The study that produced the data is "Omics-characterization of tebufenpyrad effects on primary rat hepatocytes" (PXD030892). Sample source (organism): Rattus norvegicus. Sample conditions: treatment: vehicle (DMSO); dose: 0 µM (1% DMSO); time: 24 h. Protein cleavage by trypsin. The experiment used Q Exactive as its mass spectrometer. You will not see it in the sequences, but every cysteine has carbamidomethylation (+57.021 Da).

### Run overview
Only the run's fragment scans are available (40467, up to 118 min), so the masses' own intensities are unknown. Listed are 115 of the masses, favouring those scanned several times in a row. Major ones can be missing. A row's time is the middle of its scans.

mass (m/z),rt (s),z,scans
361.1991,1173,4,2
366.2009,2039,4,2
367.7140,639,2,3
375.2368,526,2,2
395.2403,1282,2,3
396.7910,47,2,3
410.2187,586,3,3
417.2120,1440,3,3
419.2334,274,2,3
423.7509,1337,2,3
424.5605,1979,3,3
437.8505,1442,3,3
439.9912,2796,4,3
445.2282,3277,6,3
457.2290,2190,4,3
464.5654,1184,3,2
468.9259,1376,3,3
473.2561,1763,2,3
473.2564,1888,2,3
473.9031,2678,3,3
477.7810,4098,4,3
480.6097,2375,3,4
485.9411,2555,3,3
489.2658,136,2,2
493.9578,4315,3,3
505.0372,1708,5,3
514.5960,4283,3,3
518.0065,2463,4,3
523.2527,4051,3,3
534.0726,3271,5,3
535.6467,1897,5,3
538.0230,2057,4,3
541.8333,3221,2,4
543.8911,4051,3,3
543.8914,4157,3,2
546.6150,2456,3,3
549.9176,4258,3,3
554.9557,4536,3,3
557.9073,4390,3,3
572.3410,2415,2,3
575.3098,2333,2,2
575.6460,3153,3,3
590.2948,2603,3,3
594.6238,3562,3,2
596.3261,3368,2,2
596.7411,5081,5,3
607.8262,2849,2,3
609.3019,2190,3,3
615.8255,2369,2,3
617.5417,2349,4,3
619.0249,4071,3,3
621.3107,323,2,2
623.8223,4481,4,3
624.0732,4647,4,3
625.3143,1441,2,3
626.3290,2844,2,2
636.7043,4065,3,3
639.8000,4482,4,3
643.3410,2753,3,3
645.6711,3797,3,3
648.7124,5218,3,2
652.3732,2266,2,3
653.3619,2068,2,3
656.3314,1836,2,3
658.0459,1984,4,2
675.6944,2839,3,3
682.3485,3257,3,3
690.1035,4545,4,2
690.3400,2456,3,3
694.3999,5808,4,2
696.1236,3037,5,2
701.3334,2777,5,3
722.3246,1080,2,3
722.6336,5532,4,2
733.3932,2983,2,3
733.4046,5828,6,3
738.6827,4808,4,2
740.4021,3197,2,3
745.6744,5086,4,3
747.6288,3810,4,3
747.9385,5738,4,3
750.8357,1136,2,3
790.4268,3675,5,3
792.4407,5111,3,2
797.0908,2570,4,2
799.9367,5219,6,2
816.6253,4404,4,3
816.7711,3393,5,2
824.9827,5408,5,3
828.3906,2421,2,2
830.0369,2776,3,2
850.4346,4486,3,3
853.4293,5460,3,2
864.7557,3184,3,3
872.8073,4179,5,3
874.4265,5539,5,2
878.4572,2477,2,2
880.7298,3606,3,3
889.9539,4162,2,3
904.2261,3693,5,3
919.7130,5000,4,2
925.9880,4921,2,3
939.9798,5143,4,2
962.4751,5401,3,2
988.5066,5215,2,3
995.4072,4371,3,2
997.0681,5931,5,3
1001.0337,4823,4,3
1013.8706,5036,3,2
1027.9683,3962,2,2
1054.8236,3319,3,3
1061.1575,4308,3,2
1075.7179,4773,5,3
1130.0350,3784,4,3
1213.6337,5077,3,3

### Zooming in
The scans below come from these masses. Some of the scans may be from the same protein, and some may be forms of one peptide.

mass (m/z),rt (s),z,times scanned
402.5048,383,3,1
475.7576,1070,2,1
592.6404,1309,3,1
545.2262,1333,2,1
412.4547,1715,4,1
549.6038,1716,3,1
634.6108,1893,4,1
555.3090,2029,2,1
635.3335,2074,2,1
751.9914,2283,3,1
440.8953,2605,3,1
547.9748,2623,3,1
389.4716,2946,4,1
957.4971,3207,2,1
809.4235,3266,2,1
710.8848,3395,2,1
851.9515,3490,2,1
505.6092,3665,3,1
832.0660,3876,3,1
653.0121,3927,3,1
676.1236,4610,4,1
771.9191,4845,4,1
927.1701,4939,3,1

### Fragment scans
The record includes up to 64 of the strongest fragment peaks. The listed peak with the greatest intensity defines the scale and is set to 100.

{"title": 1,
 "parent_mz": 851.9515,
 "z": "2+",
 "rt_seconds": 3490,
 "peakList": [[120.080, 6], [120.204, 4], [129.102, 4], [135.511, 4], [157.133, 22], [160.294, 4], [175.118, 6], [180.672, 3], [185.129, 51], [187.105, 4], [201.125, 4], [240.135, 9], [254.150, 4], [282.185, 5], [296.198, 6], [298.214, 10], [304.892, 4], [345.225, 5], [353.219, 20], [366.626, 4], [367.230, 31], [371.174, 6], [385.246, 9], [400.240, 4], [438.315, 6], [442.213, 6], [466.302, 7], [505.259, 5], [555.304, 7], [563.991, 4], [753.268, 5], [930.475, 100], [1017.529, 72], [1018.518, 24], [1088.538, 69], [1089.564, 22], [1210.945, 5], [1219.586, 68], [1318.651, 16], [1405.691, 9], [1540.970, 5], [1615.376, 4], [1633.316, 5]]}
Sequence: ALLSVMASPQSLCGLR [99%]
Protein: Alpha-2-macroglobulin (A2m, P06238)
What each peak is: 175.12 (y1 +R), 345.23 (y3 +GL), 505.26 (y4 +C), 930.48 (y8), 1017.53 (y9 +S), 1088.54 (y10 +A), 1219.59 (y11 +M), 1318.65 (y12 +V), 1405.69 (y13 +S), 185.13 (b2 +AL), 298.21 (b3 +L), 385.25 (b4 +S), 367.23 (b4-H2O), 466.30 (b5-H2O), 157.13 (a2), 201.13 (internal LS)

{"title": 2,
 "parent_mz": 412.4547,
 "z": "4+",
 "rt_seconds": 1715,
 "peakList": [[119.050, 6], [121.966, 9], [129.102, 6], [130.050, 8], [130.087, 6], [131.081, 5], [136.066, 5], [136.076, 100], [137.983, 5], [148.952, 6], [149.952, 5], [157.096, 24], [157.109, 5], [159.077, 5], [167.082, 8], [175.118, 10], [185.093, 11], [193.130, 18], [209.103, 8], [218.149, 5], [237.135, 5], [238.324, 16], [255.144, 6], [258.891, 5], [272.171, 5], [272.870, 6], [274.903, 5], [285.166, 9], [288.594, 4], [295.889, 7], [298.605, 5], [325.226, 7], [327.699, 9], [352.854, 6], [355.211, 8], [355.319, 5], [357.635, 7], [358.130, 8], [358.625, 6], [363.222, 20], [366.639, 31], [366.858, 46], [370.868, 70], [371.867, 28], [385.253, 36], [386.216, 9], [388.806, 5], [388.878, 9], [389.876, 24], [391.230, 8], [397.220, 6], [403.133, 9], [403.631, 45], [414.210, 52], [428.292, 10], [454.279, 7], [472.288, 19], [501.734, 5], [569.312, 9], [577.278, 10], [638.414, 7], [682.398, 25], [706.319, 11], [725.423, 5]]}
Sequence: RQEYEMQLDVHAK [99%]
Protein: Alpha-2-macroglobulin (A2m, P06238)
What each peak is: 218.15 (y2 +AK), 355.21 (y3 +H), 454.28 (y4 +V), 569.31 (y5 +D), 682.40 (y6 +L), 285.17 (b2 +RQ), 414.21 (b3 +E), 577.28 (b4 +Y), 706.32 (b5 +E), 129.10 (y1-H2O), 130.09 (y1-NH3), 397.22 (y7-NH3(2+)), 386.22 (a3), 136.08 (Y immonium)

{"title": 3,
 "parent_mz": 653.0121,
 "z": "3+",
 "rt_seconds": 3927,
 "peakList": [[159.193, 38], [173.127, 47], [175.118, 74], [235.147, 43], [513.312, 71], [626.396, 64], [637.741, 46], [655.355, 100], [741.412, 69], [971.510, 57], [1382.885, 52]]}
Sequence: GHFSILISMETDLAPVAR [90%]
Protein: Alpha-2-macroglobulin (A2m, P06238)
What each peak is: 175.12 (y1 +R), 513.31 (y5), 626.40 (y6 +L), 971.51 (y9 +ETD), 655.36 (b6)

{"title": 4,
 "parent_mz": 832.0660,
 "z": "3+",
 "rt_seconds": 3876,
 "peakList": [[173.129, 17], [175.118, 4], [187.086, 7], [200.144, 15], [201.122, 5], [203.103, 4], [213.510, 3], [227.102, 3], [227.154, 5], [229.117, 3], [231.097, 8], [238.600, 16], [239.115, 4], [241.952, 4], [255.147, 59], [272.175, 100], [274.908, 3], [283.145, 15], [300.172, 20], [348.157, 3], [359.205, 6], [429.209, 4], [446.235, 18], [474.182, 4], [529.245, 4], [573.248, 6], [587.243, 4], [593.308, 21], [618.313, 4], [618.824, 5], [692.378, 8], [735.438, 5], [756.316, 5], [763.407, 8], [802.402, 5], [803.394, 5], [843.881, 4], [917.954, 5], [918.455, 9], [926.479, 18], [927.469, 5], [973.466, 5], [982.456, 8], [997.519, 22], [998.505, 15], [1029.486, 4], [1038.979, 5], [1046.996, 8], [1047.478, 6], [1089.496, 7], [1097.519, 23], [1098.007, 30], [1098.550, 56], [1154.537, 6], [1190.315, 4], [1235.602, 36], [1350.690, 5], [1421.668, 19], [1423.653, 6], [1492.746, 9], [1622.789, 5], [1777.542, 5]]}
Sequence: WLTEENVEAWHTAYAVFSPSR at M+1 [98%]
Protein: Alpha-2-macroglobulin (A2m, P06238)
What each peak is: 175.12 (y1 +R), 359.21 (y3 +PS), 446.24 (y4 +S), 593.31 (y5 +F), 692.38 (y6 +V), 763.41 (y7 +A), 926.48 (y8 +Y), 997.52 (y9 +A), 1098.55 (y10 +T), 1235.60 (y11 +H), 618.31 (y11(2+)), 1492.75 (y13 +AW), 917.95 (y16(2+) +NVE), 982.46 (y17(2+) +E), 1047.00 (y18(2+) +E), 1097.52 (y19(2+) +T), 300.17 (b2 +WL), 429.21 (y4-NH3), 802.40 (y14-H2O(2+)), 973.47 (y17-H2O(2+)), 756.32 (b6-NH3), 272.18 (a2), 203.10 (internal TE-CO), 229.12 (internal VE), 231.10 (internal TE), 239.12 (internal HT), 474.18 (internal TEEN), 918.46 (y16(2+) M+1)

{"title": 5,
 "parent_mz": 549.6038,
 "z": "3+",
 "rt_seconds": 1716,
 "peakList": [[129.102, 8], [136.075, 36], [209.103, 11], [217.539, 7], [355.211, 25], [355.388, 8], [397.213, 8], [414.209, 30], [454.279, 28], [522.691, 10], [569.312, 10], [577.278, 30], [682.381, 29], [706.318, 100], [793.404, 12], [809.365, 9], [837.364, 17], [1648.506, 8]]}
Same neutral mass as scan 2, in a different charge state and at about the same time. Recurring here: scan 2's b3, b4, b5, y3, y4 and y5.
Sequence: RQEYEMQLDVHAK [99%]
Protein: Alpha-2-macroglobulin (A2m, P06238)
What each peak is: 355.21 (y3 +HAK), 454.28 (y4 +V), 569.31 (y5 +D), 682.38 (y6 +L), 414.21 (b3 +RQE), 577.28 (b4 +Y), 706.32 (b5 +E), 837.36 (b6 +M), 129.10 (y1-H2O), 397.21 (y7-NH3(2+)), 809.37 (a6), 209.10 (internal HA), 136.08 (Y immonium)

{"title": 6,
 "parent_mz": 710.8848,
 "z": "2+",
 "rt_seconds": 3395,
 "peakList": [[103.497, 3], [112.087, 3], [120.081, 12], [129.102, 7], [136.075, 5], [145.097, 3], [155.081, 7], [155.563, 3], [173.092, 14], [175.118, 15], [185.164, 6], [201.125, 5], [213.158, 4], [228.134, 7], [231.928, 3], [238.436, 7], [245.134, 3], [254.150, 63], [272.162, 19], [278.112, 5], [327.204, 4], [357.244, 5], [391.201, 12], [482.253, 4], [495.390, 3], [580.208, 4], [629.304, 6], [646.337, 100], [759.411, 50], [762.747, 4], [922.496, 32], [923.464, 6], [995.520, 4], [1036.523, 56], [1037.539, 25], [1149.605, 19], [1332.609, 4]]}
Sequence: ATVLNYLPTCIR [99%]
Protein: Alpha-2-macroglobulin (A2m, P06238)
What each peak is: 175.12 (y1 +R), 646.34 (y5), 759.41 (y6 +L), 922.50 (y7 +Y), 1036.52 (y8 +N), 1149.61 (y9 +L), 173.09 (b2 +AT), 272.16 (b3 +V), 629.30 (y5-NH3), 155.08 (b2-H2O), 254.15 (b3-H2O), 482.25 (b5-NH3), 145.10 (a2), 185.16 (internal VL-CO), 201.13 (internal TV), 213.16 (internal VL), 228.13 (internal LN), 278.11 (internal NY), 327.20 (internal VLN), 391.20 (internal LNY), 112.09 (R-NH3 immonium), 136.08 (Y immonium)

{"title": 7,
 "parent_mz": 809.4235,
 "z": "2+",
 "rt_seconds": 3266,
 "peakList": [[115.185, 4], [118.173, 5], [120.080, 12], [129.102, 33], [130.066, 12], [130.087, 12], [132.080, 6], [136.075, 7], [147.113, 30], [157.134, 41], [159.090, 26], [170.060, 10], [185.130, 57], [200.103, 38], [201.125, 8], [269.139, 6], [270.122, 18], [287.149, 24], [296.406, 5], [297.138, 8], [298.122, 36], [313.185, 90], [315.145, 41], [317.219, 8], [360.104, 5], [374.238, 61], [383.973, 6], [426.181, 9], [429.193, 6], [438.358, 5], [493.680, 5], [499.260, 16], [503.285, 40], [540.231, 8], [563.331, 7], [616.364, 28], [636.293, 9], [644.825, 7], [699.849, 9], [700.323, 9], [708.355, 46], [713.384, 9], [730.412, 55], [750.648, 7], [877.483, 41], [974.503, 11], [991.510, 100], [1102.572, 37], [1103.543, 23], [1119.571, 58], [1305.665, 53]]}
Sequence: IAQWQNFNLEGGLK [99%]
Protein: Alpha-2-macroglobulin (A2m, P06238)
What each peak is: 147.11 (y1 +K), 317.22 (y3 +GL), 374.24 (y4 +G), 503.29 (y5 +E), 616.36 (y6 +L), 730.41 (y7 +N), 877.48 (y8 +F), 991.51 (y9 +N), 1119.57 (y10 +Q), 1305.67 (y11 +W), 185.13 (b2 +IA), 313.19 (b3 +Q), 499.26 (b4 +W), 129.10 (y1-H2O), 130.09 (y1-NH3), 713.38 (y7-NH3), 974.50 (y9-NH3), 1102.57 (y10-NH3), 644.83 (y11-NH3(2+)), 708.36 (y12-H2O(2+)), 157.13 (a2), 200.10 (internal AQ), 287.15 (internal QW-CO), 315.15 (internal QW), 120.08 (F immonium), 159.09 (W immonium)

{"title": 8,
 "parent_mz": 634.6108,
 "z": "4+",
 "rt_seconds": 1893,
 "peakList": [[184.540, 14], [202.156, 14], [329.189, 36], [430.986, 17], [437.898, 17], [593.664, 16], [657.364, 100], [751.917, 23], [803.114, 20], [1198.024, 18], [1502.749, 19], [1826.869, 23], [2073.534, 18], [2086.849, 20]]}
Sequence: KKESLVFAQTDKPIYKPGQTVR at M+2 [60%]
Protein: Alpha-2-macroglobulin (A2m, P06238), if the peptide is right
What each peak is: 657.36 (y6), 329.19 (y6(2+)), 751.92 (y13(2+))

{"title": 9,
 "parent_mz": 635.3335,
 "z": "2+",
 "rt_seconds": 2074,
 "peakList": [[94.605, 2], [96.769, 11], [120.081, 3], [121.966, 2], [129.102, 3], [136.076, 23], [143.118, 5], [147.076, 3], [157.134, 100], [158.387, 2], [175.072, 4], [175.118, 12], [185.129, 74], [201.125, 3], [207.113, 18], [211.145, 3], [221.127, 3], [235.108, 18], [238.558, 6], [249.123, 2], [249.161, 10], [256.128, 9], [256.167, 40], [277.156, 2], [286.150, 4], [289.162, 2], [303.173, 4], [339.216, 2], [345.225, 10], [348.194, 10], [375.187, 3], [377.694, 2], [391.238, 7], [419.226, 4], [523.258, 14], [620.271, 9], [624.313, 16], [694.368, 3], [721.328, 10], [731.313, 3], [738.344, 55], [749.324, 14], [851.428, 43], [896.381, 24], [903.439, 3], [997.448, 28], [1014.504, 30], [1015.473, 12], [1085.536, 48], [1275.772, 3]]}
Sequence: AIAYLNTGYQR [99%]
Protein: Alpha-2-macroglobulin (A2m, P06238)
What each peak is: 175.12 (y1 +R), 303.17 (y2 +Q), 523.26 (y4 +GY), 624.31 (y5 +T), 738.34 (y6 +N), 851.43 (y7 +L), 1014.50 (y8 +Y), 1085.54 (y9 +A), 185.13 (b2 +AI), 256.17 (b3 +A), 419.23 (b4 +Y), 286.15 (y2-NH3), 721.33 (y6-NH3), 157.13 (a2), 207.11 (internal AY-CO), 235.11 (internal AY), 249.16 (internal YL-CO), 277.16 (internal YL), 136.08 (Y immonium)

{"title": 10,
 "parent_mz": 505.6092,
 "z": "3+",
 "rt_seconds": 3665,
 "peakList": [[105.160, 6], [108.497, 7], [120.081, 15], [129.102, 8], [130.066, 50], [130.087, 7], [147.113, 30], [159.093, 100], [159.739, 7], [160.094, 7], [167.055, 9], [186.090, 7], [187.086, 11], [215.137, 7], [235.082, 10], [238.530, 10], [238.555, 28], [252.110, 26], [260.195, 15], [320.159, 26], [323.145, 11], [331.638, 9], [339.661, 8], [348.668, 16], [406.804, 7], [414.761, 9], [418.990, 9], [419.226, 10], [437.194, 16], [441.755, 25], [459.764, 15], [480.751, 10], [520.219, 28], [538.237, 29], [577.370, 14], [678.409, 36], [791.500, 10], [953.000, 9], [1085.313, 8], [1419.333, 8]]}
Sequence: NHANTWLTAFVLK [99%]
Protein: Alpha-2-macroglobulin (A2m, P06238)
What each peak is: 147.11 (y1 +K), 260.20 (y2 +L), 577.37 (y5 +AFV), 678.41 (y6 +T), 791.50 (y7 +L), 252.11 (b2 +NH), 323.15 (b3 +A), 437.19 (b4 +N), 538.24 (b5 +T), 129.10 (y1-H2O), 130.09 (y1-NH3), 235.08 (b2-NH3), 520.22 (b5-H2O), 215.14 (internal LT), 320.16 (internal TAF), 419.23 (internal TAFV), 120.08 (F immonium), 159.09 (W immonium), 160.09 (W immonium M+1)

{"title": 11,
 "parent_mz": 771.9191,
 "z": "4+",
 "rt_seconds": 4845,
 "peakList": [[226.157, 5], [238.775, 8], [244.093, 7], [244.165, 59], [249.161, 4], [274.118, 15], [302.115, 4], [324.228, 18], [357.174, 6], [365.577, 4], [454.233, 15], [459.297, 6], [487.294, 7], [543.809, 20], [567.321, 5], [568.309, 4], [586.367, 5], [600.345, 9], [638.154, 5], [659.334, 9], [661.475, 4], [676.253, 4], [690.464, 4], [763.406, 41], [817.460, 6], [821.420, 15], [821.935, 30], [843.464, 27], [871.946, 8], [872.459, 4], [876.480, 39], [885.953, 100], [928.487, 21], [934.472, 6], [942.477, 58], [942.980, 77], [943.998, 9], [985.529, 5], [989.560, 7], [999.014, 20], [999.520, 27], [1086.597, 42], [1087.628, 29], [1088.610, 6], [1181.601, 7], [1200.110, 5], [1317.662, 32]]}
Sequence: FRVVSLDESFHPLNELIPLLYIQDPK at M+2 [85%]
Protein: Alpha-2-macroglobulin (A2m, P06238)
What each peak is: 244.17 (y2 +PK), 600.35 (y5 +IQD), 763.41 (y6 +Y), 876.48 (y7 +L), 989.56 (y8 +L), 543.81 (y9(2+) +P), 817.46 (b7), 1317.66 (b11), 659.33 (b11(2+)), 821.42 (b14(2+) +PLN), 885.95 (b15(2+) +E), 942.48 (b16(2+) +L), 999.01 (b17(2+) +I), 928.49 (b8-H2O), 244.09 (internal NE), 324.23 (internal LIP), 357.17 (internal LNE), 487.29 (internal PLLY), 942.98 (b16(2+) M+1), 999.52 (b17(2+) M+1)

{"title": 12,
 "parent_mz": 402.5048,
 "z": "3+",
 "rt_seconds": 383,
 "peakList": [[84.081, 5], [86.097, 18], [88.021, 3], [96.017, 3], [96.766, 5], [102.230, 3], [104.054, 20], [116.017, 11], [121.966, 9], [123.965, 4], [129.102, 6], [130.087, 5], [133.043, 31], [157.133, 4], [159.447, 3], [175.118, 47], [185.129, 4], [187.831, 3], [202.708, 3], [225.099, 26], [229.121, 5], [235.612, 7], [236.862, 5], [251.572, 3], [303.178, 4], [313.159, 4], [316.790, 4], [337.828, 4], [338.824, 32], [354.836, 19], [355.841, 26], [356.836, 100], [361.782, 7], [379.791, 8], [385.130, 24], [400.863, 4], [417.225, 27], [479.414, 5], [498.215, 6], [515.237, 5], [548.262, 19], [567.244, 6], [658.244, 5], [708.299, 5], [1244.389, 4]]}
Sequence: SHCICMNQR [99%]
Protein: Alpha-2-macroglobulin (A2m, P06238)
What each peak is: 175.12 (y1 +R), 303.18 (y2 +Q), 417.23 (y3 +N), 548.26 (y4 +M), 708.30 (y5 +C), 225.10 (b2 +SH), 385.13 (b3 +C), 498.22 (b4 +I), 658.24 (b5 +C), 86.10 (L/I immonium), 104.05 (M immonium), 133.04 (C(cam) immonium)

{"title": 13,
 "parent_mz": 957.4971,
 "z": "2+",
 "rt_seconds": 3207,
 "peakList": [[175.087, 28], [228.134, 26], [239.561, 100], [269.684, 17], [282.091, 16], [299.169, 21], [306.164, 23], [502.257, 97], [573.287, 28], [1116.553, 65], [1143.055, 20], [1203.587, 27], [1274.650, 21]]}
Sequence: VAVQLEASPDFLAAPEEK [90%]
Protein: Alpha-2-macroglobulin (A2m, P06238)
What each peak is: 502.26 (y4), 573.29 (y5 +A), 1116.55 (y10), 1203.59 (y11 +S), 228.13 (internal VQ), 299.17 (internal AVQ)

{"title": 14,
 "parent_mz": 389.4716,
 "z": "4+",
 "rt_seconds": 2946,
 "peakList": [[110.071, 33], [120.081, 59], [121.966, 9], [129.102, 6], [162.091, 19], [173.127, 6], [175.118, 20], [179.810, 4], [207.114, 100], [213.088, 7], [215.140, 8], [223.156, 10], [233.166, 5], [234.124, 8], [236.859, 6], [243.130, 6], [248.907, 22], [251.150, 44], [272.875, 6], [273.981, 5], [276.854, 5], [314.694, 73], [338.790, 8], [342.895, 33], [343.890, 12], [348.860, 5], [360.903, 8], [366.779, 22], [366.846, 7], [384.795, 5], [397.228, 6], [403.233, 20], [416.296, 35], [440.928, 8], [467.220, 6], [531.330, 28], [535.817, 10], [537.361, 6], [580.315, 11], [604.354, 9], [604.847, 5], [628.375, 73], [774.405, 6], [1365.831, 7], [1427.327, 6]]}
Sequence: SFLHLESLPDKLR [99%]
Protein: Alpha-2-macroglobulin (A2m, P06238)
What each peak is: 175.12 (y1 +R), 416.30 (y3 +KL), 531.33 (y4 +D), 628.38 (y5 +P), 314.69 (y5(2+)), 535.82 (y9(2+)), 604.35 (y10(2+) +H), 403.23 (y10(3+)), 440.93 (y11(3+) +L), 243.13 (b4(2+)), 234.12 (b4-H2O(2+)), 580.32 (b5-H2O), 207.11 (a2), 213.09 (internal PD), 223.16 (internal LH-CO), 251.15 (internal LH), 110.07 (H immonium), 120.08 (F immonium)

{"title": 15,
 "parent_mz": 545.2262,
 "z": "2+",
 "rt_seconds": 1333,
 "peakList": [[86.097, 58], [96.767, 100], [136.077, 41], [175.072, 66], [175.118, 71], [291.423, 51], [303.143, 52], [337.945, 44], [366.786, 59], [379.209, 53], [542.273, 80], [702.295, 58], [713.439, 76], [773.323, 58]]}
Sequence: DSNACYGFR [99%]
Protein: Alpha-2-macroglobulin (A2m, P06238)
What each peak is: 175.12 (y1 +R), 379.21 (y3 +GF), 542.27 (y4 +Y), 702.30 (y5 +C), 175.07 (a2), 136.08 (Y immonium)

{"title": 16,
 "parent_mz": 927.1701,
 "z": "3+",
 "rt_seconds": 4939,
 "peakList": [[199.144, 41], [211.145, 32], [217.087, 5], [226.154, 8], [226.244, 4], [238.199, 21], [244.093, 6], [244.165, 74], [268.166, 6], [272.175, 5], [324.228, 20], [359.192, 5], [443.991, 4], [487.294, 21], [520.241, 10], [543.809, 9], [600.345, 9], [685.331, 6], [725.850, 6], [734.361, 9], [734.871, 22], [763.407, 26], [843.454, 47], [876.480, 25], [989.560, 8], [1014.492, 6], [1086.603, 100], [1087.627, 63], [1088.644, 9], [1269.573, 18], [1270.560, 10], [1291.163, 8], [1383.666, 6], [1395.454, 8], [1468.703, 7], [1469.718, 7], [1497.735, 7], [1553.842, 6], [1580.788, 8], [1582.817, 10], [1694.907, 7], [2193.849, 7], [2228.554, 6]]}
Sequence: VVSLDESFHPLNELIPLLYIQDPK [90%]
Protein: Alpha-2-macroglobulin (A2m, P06238)
What each peak is: 244.17 (y2 +PK), 359.19 (y3 +D), 600.35 (y5 +IQ), 763.41 (y6 +Y), 876.48 (y7 +L), 989.56 (y8 +L), 1086.60 (y9 +P), 543.81 (y9(2+)), 1291.16 (y22(2+)), 199.14 (b2 +VV), 1014.49 (b9), 734.36 (b13(2+)), 1580.79 (b14 +L), 226.15 (y2-H2O), 268.17 (b3-H2O), 725.85 (b13-NH3(2+)), 211.15 (internal PL), 244.09 (internal NE), 324.23 (internal LIP), 487.29 (internal PLLY), 520.24 (internal YIQD)

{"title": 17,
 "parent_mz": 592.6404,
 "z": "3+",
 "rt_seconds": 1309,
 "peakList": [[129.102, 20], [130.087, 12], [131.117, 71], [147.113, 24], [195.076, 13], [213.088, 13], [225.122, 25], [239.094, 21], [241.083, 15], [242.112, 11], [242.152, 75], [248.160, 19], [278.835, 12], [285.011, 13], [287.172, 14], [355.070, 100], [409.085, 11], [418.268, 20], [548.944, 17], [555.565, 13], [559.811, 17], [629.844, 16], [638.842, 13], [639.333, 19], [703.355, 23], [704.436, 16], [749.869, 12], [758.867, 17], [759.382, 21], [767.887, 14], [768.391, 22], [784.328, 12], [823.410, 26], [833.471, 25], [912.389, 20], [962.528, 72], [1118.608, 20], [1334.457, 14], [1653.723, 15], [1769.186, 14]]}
Sequence: IQEEGTGVEETGKGLTK [99%]
Protein: Alpha-2-macroglobulin (A2m, P06238)
What each peak is: 147.11 (y1 +K), 248.16 (y2 +T), 418.27 (y4 +GL), 704.44 (y7 +TGK), 833.47 (y8 +E), 962.53 (y9 +E), 1118.61 (y11 +GV), 559.81 (y11(2+)), 638.84 (y13(2+) +GT), 703.36 (y14(2+) +E), 767.89 (y15(2+) +E), 242.15 (b2 +IQ), 129.10 (y1-H2O), 130.09 (y1-NH3), 629.84 (y13-H2O(2+)), 758.87 (y15-H2O(2+)), 759.38 (y15-NH3(2+)), 823.41 (y16-NH3(2+)), 225.12 (b2-NH3), 287.17 (internal TGK), 768.39 (y15(2+) M+1)

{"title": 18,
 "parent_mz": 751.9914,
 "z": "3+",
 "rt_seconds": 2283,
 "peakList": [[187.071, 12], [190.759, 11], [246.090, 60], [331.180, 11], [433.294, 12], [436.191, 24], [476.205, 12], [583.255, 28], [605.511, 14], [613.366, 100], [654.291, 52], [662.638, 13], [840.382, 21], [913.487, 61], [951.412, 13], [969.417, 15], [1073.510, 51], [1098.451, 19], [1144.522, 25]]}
Sequence: KYSNPSNCFGEESVAFCEK at M+1 [90%]
Protein: Alpha-2-macroglobulin (A2m, P06238)
What each peak is: 436.19 (y3 +CEK), 583.26 (y4 +F), 654.29 (y5 +A), 840.38 (y7 +SV), 969.42 (y8 +E), 951.41 (b8), 476.21 (b8(2+)), 1098.45 (b9 +F)

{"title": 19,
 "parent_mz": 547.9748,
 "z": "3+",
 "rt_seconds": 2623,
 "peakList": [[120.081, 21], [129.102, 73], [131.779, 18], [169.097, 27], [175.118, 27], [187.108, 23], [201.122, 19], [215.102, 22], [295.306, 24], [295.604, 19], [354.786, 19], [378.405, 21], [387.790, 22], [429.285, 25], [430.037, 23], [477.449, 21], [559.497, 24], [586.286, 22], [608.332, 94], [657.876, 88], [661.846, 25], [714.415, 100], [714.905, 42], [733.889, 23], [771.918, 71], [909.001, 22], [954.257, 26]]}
Sequence: VDLVFRPNSGLPATR [90%]
Protein: Alpha-2-macroglobulin (A2m, P06238)
What each peak is: 175.12 (y1 +R), 608.33 (y11(2+)), 657.88 (y12(2+) +V), 714.42 (y13(2+) +L), 771.92 (y14(2+) +D), 215.10 (b2 +VD), 187.11 (a2), 169.10 (internal PA), 120.08 (F immonium)

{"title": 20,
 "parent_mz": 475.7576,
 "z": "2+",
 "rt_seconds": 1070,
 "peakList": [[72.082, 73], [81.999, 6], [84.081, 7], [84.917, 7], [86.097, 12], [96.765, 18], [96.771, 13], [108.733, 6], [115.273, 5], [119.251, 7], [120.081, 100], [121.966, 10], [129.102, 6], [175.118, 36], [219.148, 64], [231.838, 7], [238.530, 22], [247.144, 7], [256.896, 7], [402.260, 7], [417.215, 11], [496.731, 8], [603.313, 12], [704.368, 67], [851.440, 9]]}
Sequence: VFTNSNIR [95%]
Protein: Alpha-2-macroglobulin (A2m, P06238)
What each peak is: 175.12 (y1 +R), 603.31 (y5), 704.37 (y6 +T), 851.44 (y7 +F), 247.14 (b2 +VF), 417.22 (y7-H2O(2+)), 219.15 (a2), 72.08 (V immonium), 86.10 (L/I immonium), 120.08 (F immonium)

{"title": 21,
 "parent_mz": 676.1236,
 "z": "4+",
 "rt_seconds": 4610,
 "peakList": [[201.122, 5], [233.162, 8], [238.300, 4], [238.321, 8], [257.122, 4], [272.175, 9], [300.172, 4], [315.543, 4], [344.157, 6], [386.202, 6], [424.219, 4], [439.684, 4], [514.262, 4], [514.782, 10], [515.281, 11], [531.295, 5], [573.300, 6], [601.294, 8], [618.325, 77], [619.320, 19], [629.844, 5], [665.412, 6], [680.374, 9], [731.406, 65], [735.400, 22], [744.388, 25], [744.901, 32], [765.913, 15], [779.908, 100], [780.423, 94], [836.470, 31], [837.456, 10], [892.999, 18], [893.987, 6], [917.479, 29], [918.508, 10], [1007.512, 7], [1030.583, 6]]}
Sequence: KYIFIDEVHITQALLWLSQQQK [99%]
Protein: Alpha-2-macroglobulin (A2m, P06238)
What each peak is: 531.30 (y4), 618.33 (y5 +S), 731.41 (y6 +L), 917.48 (y7 +W), 1030.58 (y8 +L), 665.41 (b5), 780.42 (b6 +D), 573.30 (b9(2+) +EVH), 629.84 (b10(2+) +I), 680.37 (b11(2+) +T), 744.39 (b12(2+) +Q), 779.91 (b13(2+) +A), 836.47 (b14(2+) +L), 893.00 (b15(2+) +L), 386.20 (y3-NH3), 514.26 (y4-NH3), 601.29 (y5-NH3), 735.40 (b12-H2O(2+)), 201.12 (internal LS), 257.12 (internal QQ), 272.18 (internal LW-CO), 300.17 (internal LW), 344.16 (internal SQQ)

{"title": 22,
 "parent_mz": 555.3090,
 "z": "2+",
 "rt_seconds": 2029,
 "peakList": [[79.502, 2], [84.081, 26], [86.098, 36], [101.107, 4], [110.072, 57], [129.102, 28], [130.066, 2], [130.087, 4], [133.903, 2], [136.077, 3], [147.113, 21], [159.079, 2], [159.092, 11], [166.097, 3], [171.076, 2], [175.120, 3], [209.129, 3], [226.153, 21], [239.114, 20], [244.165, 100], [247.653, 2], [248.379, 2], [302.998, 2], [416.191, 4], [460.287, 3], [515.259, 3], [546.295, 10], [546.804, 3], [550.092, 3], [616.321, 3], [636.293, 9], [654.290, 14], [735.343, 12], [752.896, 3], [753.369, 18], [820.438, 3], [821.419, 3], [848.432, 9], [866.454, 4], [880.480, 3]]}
Sequence: HTASWAVIPK [99%]
Protein: Alpha-2-macroglobulin (A2m, P06238)
What each peak is: 147.11 (y1 +K), 244.17 (y2 +P), 239.11 (b2 +HT), 753.37 (b7), 866.45 (b8 +I), 129.10 (y1-H2O), 130.09 (y1-NH3), 226.15 (y2-H2O), 636.29 (b6-H2O), 848.43 (b8-H2O), 416.19 (internal ASWA), 84.08 (K-NH3 immonium), 86.10 (L/I immonium), 101.11 (K immonium), 110.07 (H immonium), 159.09 (W immonium)

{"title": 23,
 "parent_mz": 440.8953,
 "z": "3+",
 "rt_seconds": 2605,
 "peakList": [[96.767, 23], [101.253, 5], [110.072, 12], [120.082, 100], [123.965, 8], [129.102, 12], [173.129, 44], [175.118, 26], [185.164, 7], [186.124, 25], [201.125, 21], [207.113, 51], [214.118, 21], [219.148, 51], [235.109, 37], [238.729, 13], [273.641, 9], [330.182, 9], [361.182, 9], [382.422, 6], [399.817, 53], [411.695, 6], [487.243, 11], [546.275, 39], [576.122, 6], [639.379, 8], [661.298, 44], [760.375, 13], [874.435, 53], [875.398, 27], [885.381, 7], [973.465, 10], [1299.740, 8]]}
Sequence: LSFVNVDSHFR [99%]
Protein: Alpha-2-macroglobulin (A2m, P06238)
What each peak is: 175.12 (y1 +R), 546.28 (y4 +SHF), 273.64 (y4(2+)), 661.30 (y5 +D), 760.38 (y6 +V), 487.24 (y8(2+) +VN), 201.13 (b2 +LS), 330.18 (b3-H2O), 173.13 (a2), 186.12 (internal VN-CO), 214.12 (internal VN), 361.18 (internal FVN), 110.07 (H immonium), 120.08 (F immonium)

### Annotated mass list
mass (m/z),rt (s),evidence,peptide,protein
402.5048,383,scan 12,SHCICMNQR,A2m
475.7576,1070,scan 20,VFTNSNIR,A2m
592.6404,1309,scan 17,IQEEGTGVEETGKGLTK,A2m
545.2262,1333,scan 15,DSNACYGFR,A2m
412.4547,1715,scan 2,RQEYEMQLDVHAK,A2m
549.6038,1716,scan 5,RQEYEMQLDVHAK,A2m
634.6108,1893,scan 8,KKESLVFAQTDKPIYKPGQTVR at M+2 (uncertain),"A2m, if the peptide is right"
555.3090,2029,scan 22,HTASWAVIPK,A2m
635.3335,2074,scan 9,AIAYLNTGYQR,A2m
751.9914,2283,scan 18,KYSNPSNCFGEESVAFCEK at M+1,A2m
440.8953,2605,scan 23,LSFVNVDSHFR,A2m
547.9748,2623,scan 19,VDLVFRPNSGLPATR,A2m
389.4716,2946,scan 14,SFLHLESLPDKLR,A2m
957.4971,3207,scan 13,VAVQLEASPDFLAAPEEK,A2m
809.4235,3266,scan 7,IAQWQNFNLEGGLK,A2m
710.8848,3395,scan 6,ATVLNYLPTCIR,A2m
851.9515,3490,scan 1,ALLSVMASPQSLCGLR,A2m
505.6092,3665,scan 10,NHANTWLTAFVLK,A2m
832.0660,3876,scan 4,WLTEENVEAWHTAYAVFSPSR at M+1,A2m
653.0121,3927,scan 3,GHFSILISMETDLAPVAR,A2m
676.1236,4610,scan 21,KYIFIDEVHITQALLWLSQQQK,A2m
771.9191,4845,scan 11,FRVVSLDESFHPLNELIPLLYIQDPK at M+2,A2m
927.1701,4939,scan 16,VVSLDESFHPLNELIPLLYIQDPK,A2m

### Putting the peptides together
- Scans 1, 2, 3, 4, 5, 6, 7, 9, 10, 11, 12, 13, 14, 15, 16, 17, 18, 19, 20, 21, 22 and 23: 21 peptides of Alpha-2-macroglobulin (A2m, P06238). These scans cover residues 149-174, 178-191, 274-292, 316-345, 353-363, 430-472, 525-542, 571-601, 682-689, 810-839, 843-861, 1002-1012, 1033-1045 and 1052-1073 of its 1472 residues. Scan 8 may belong here too.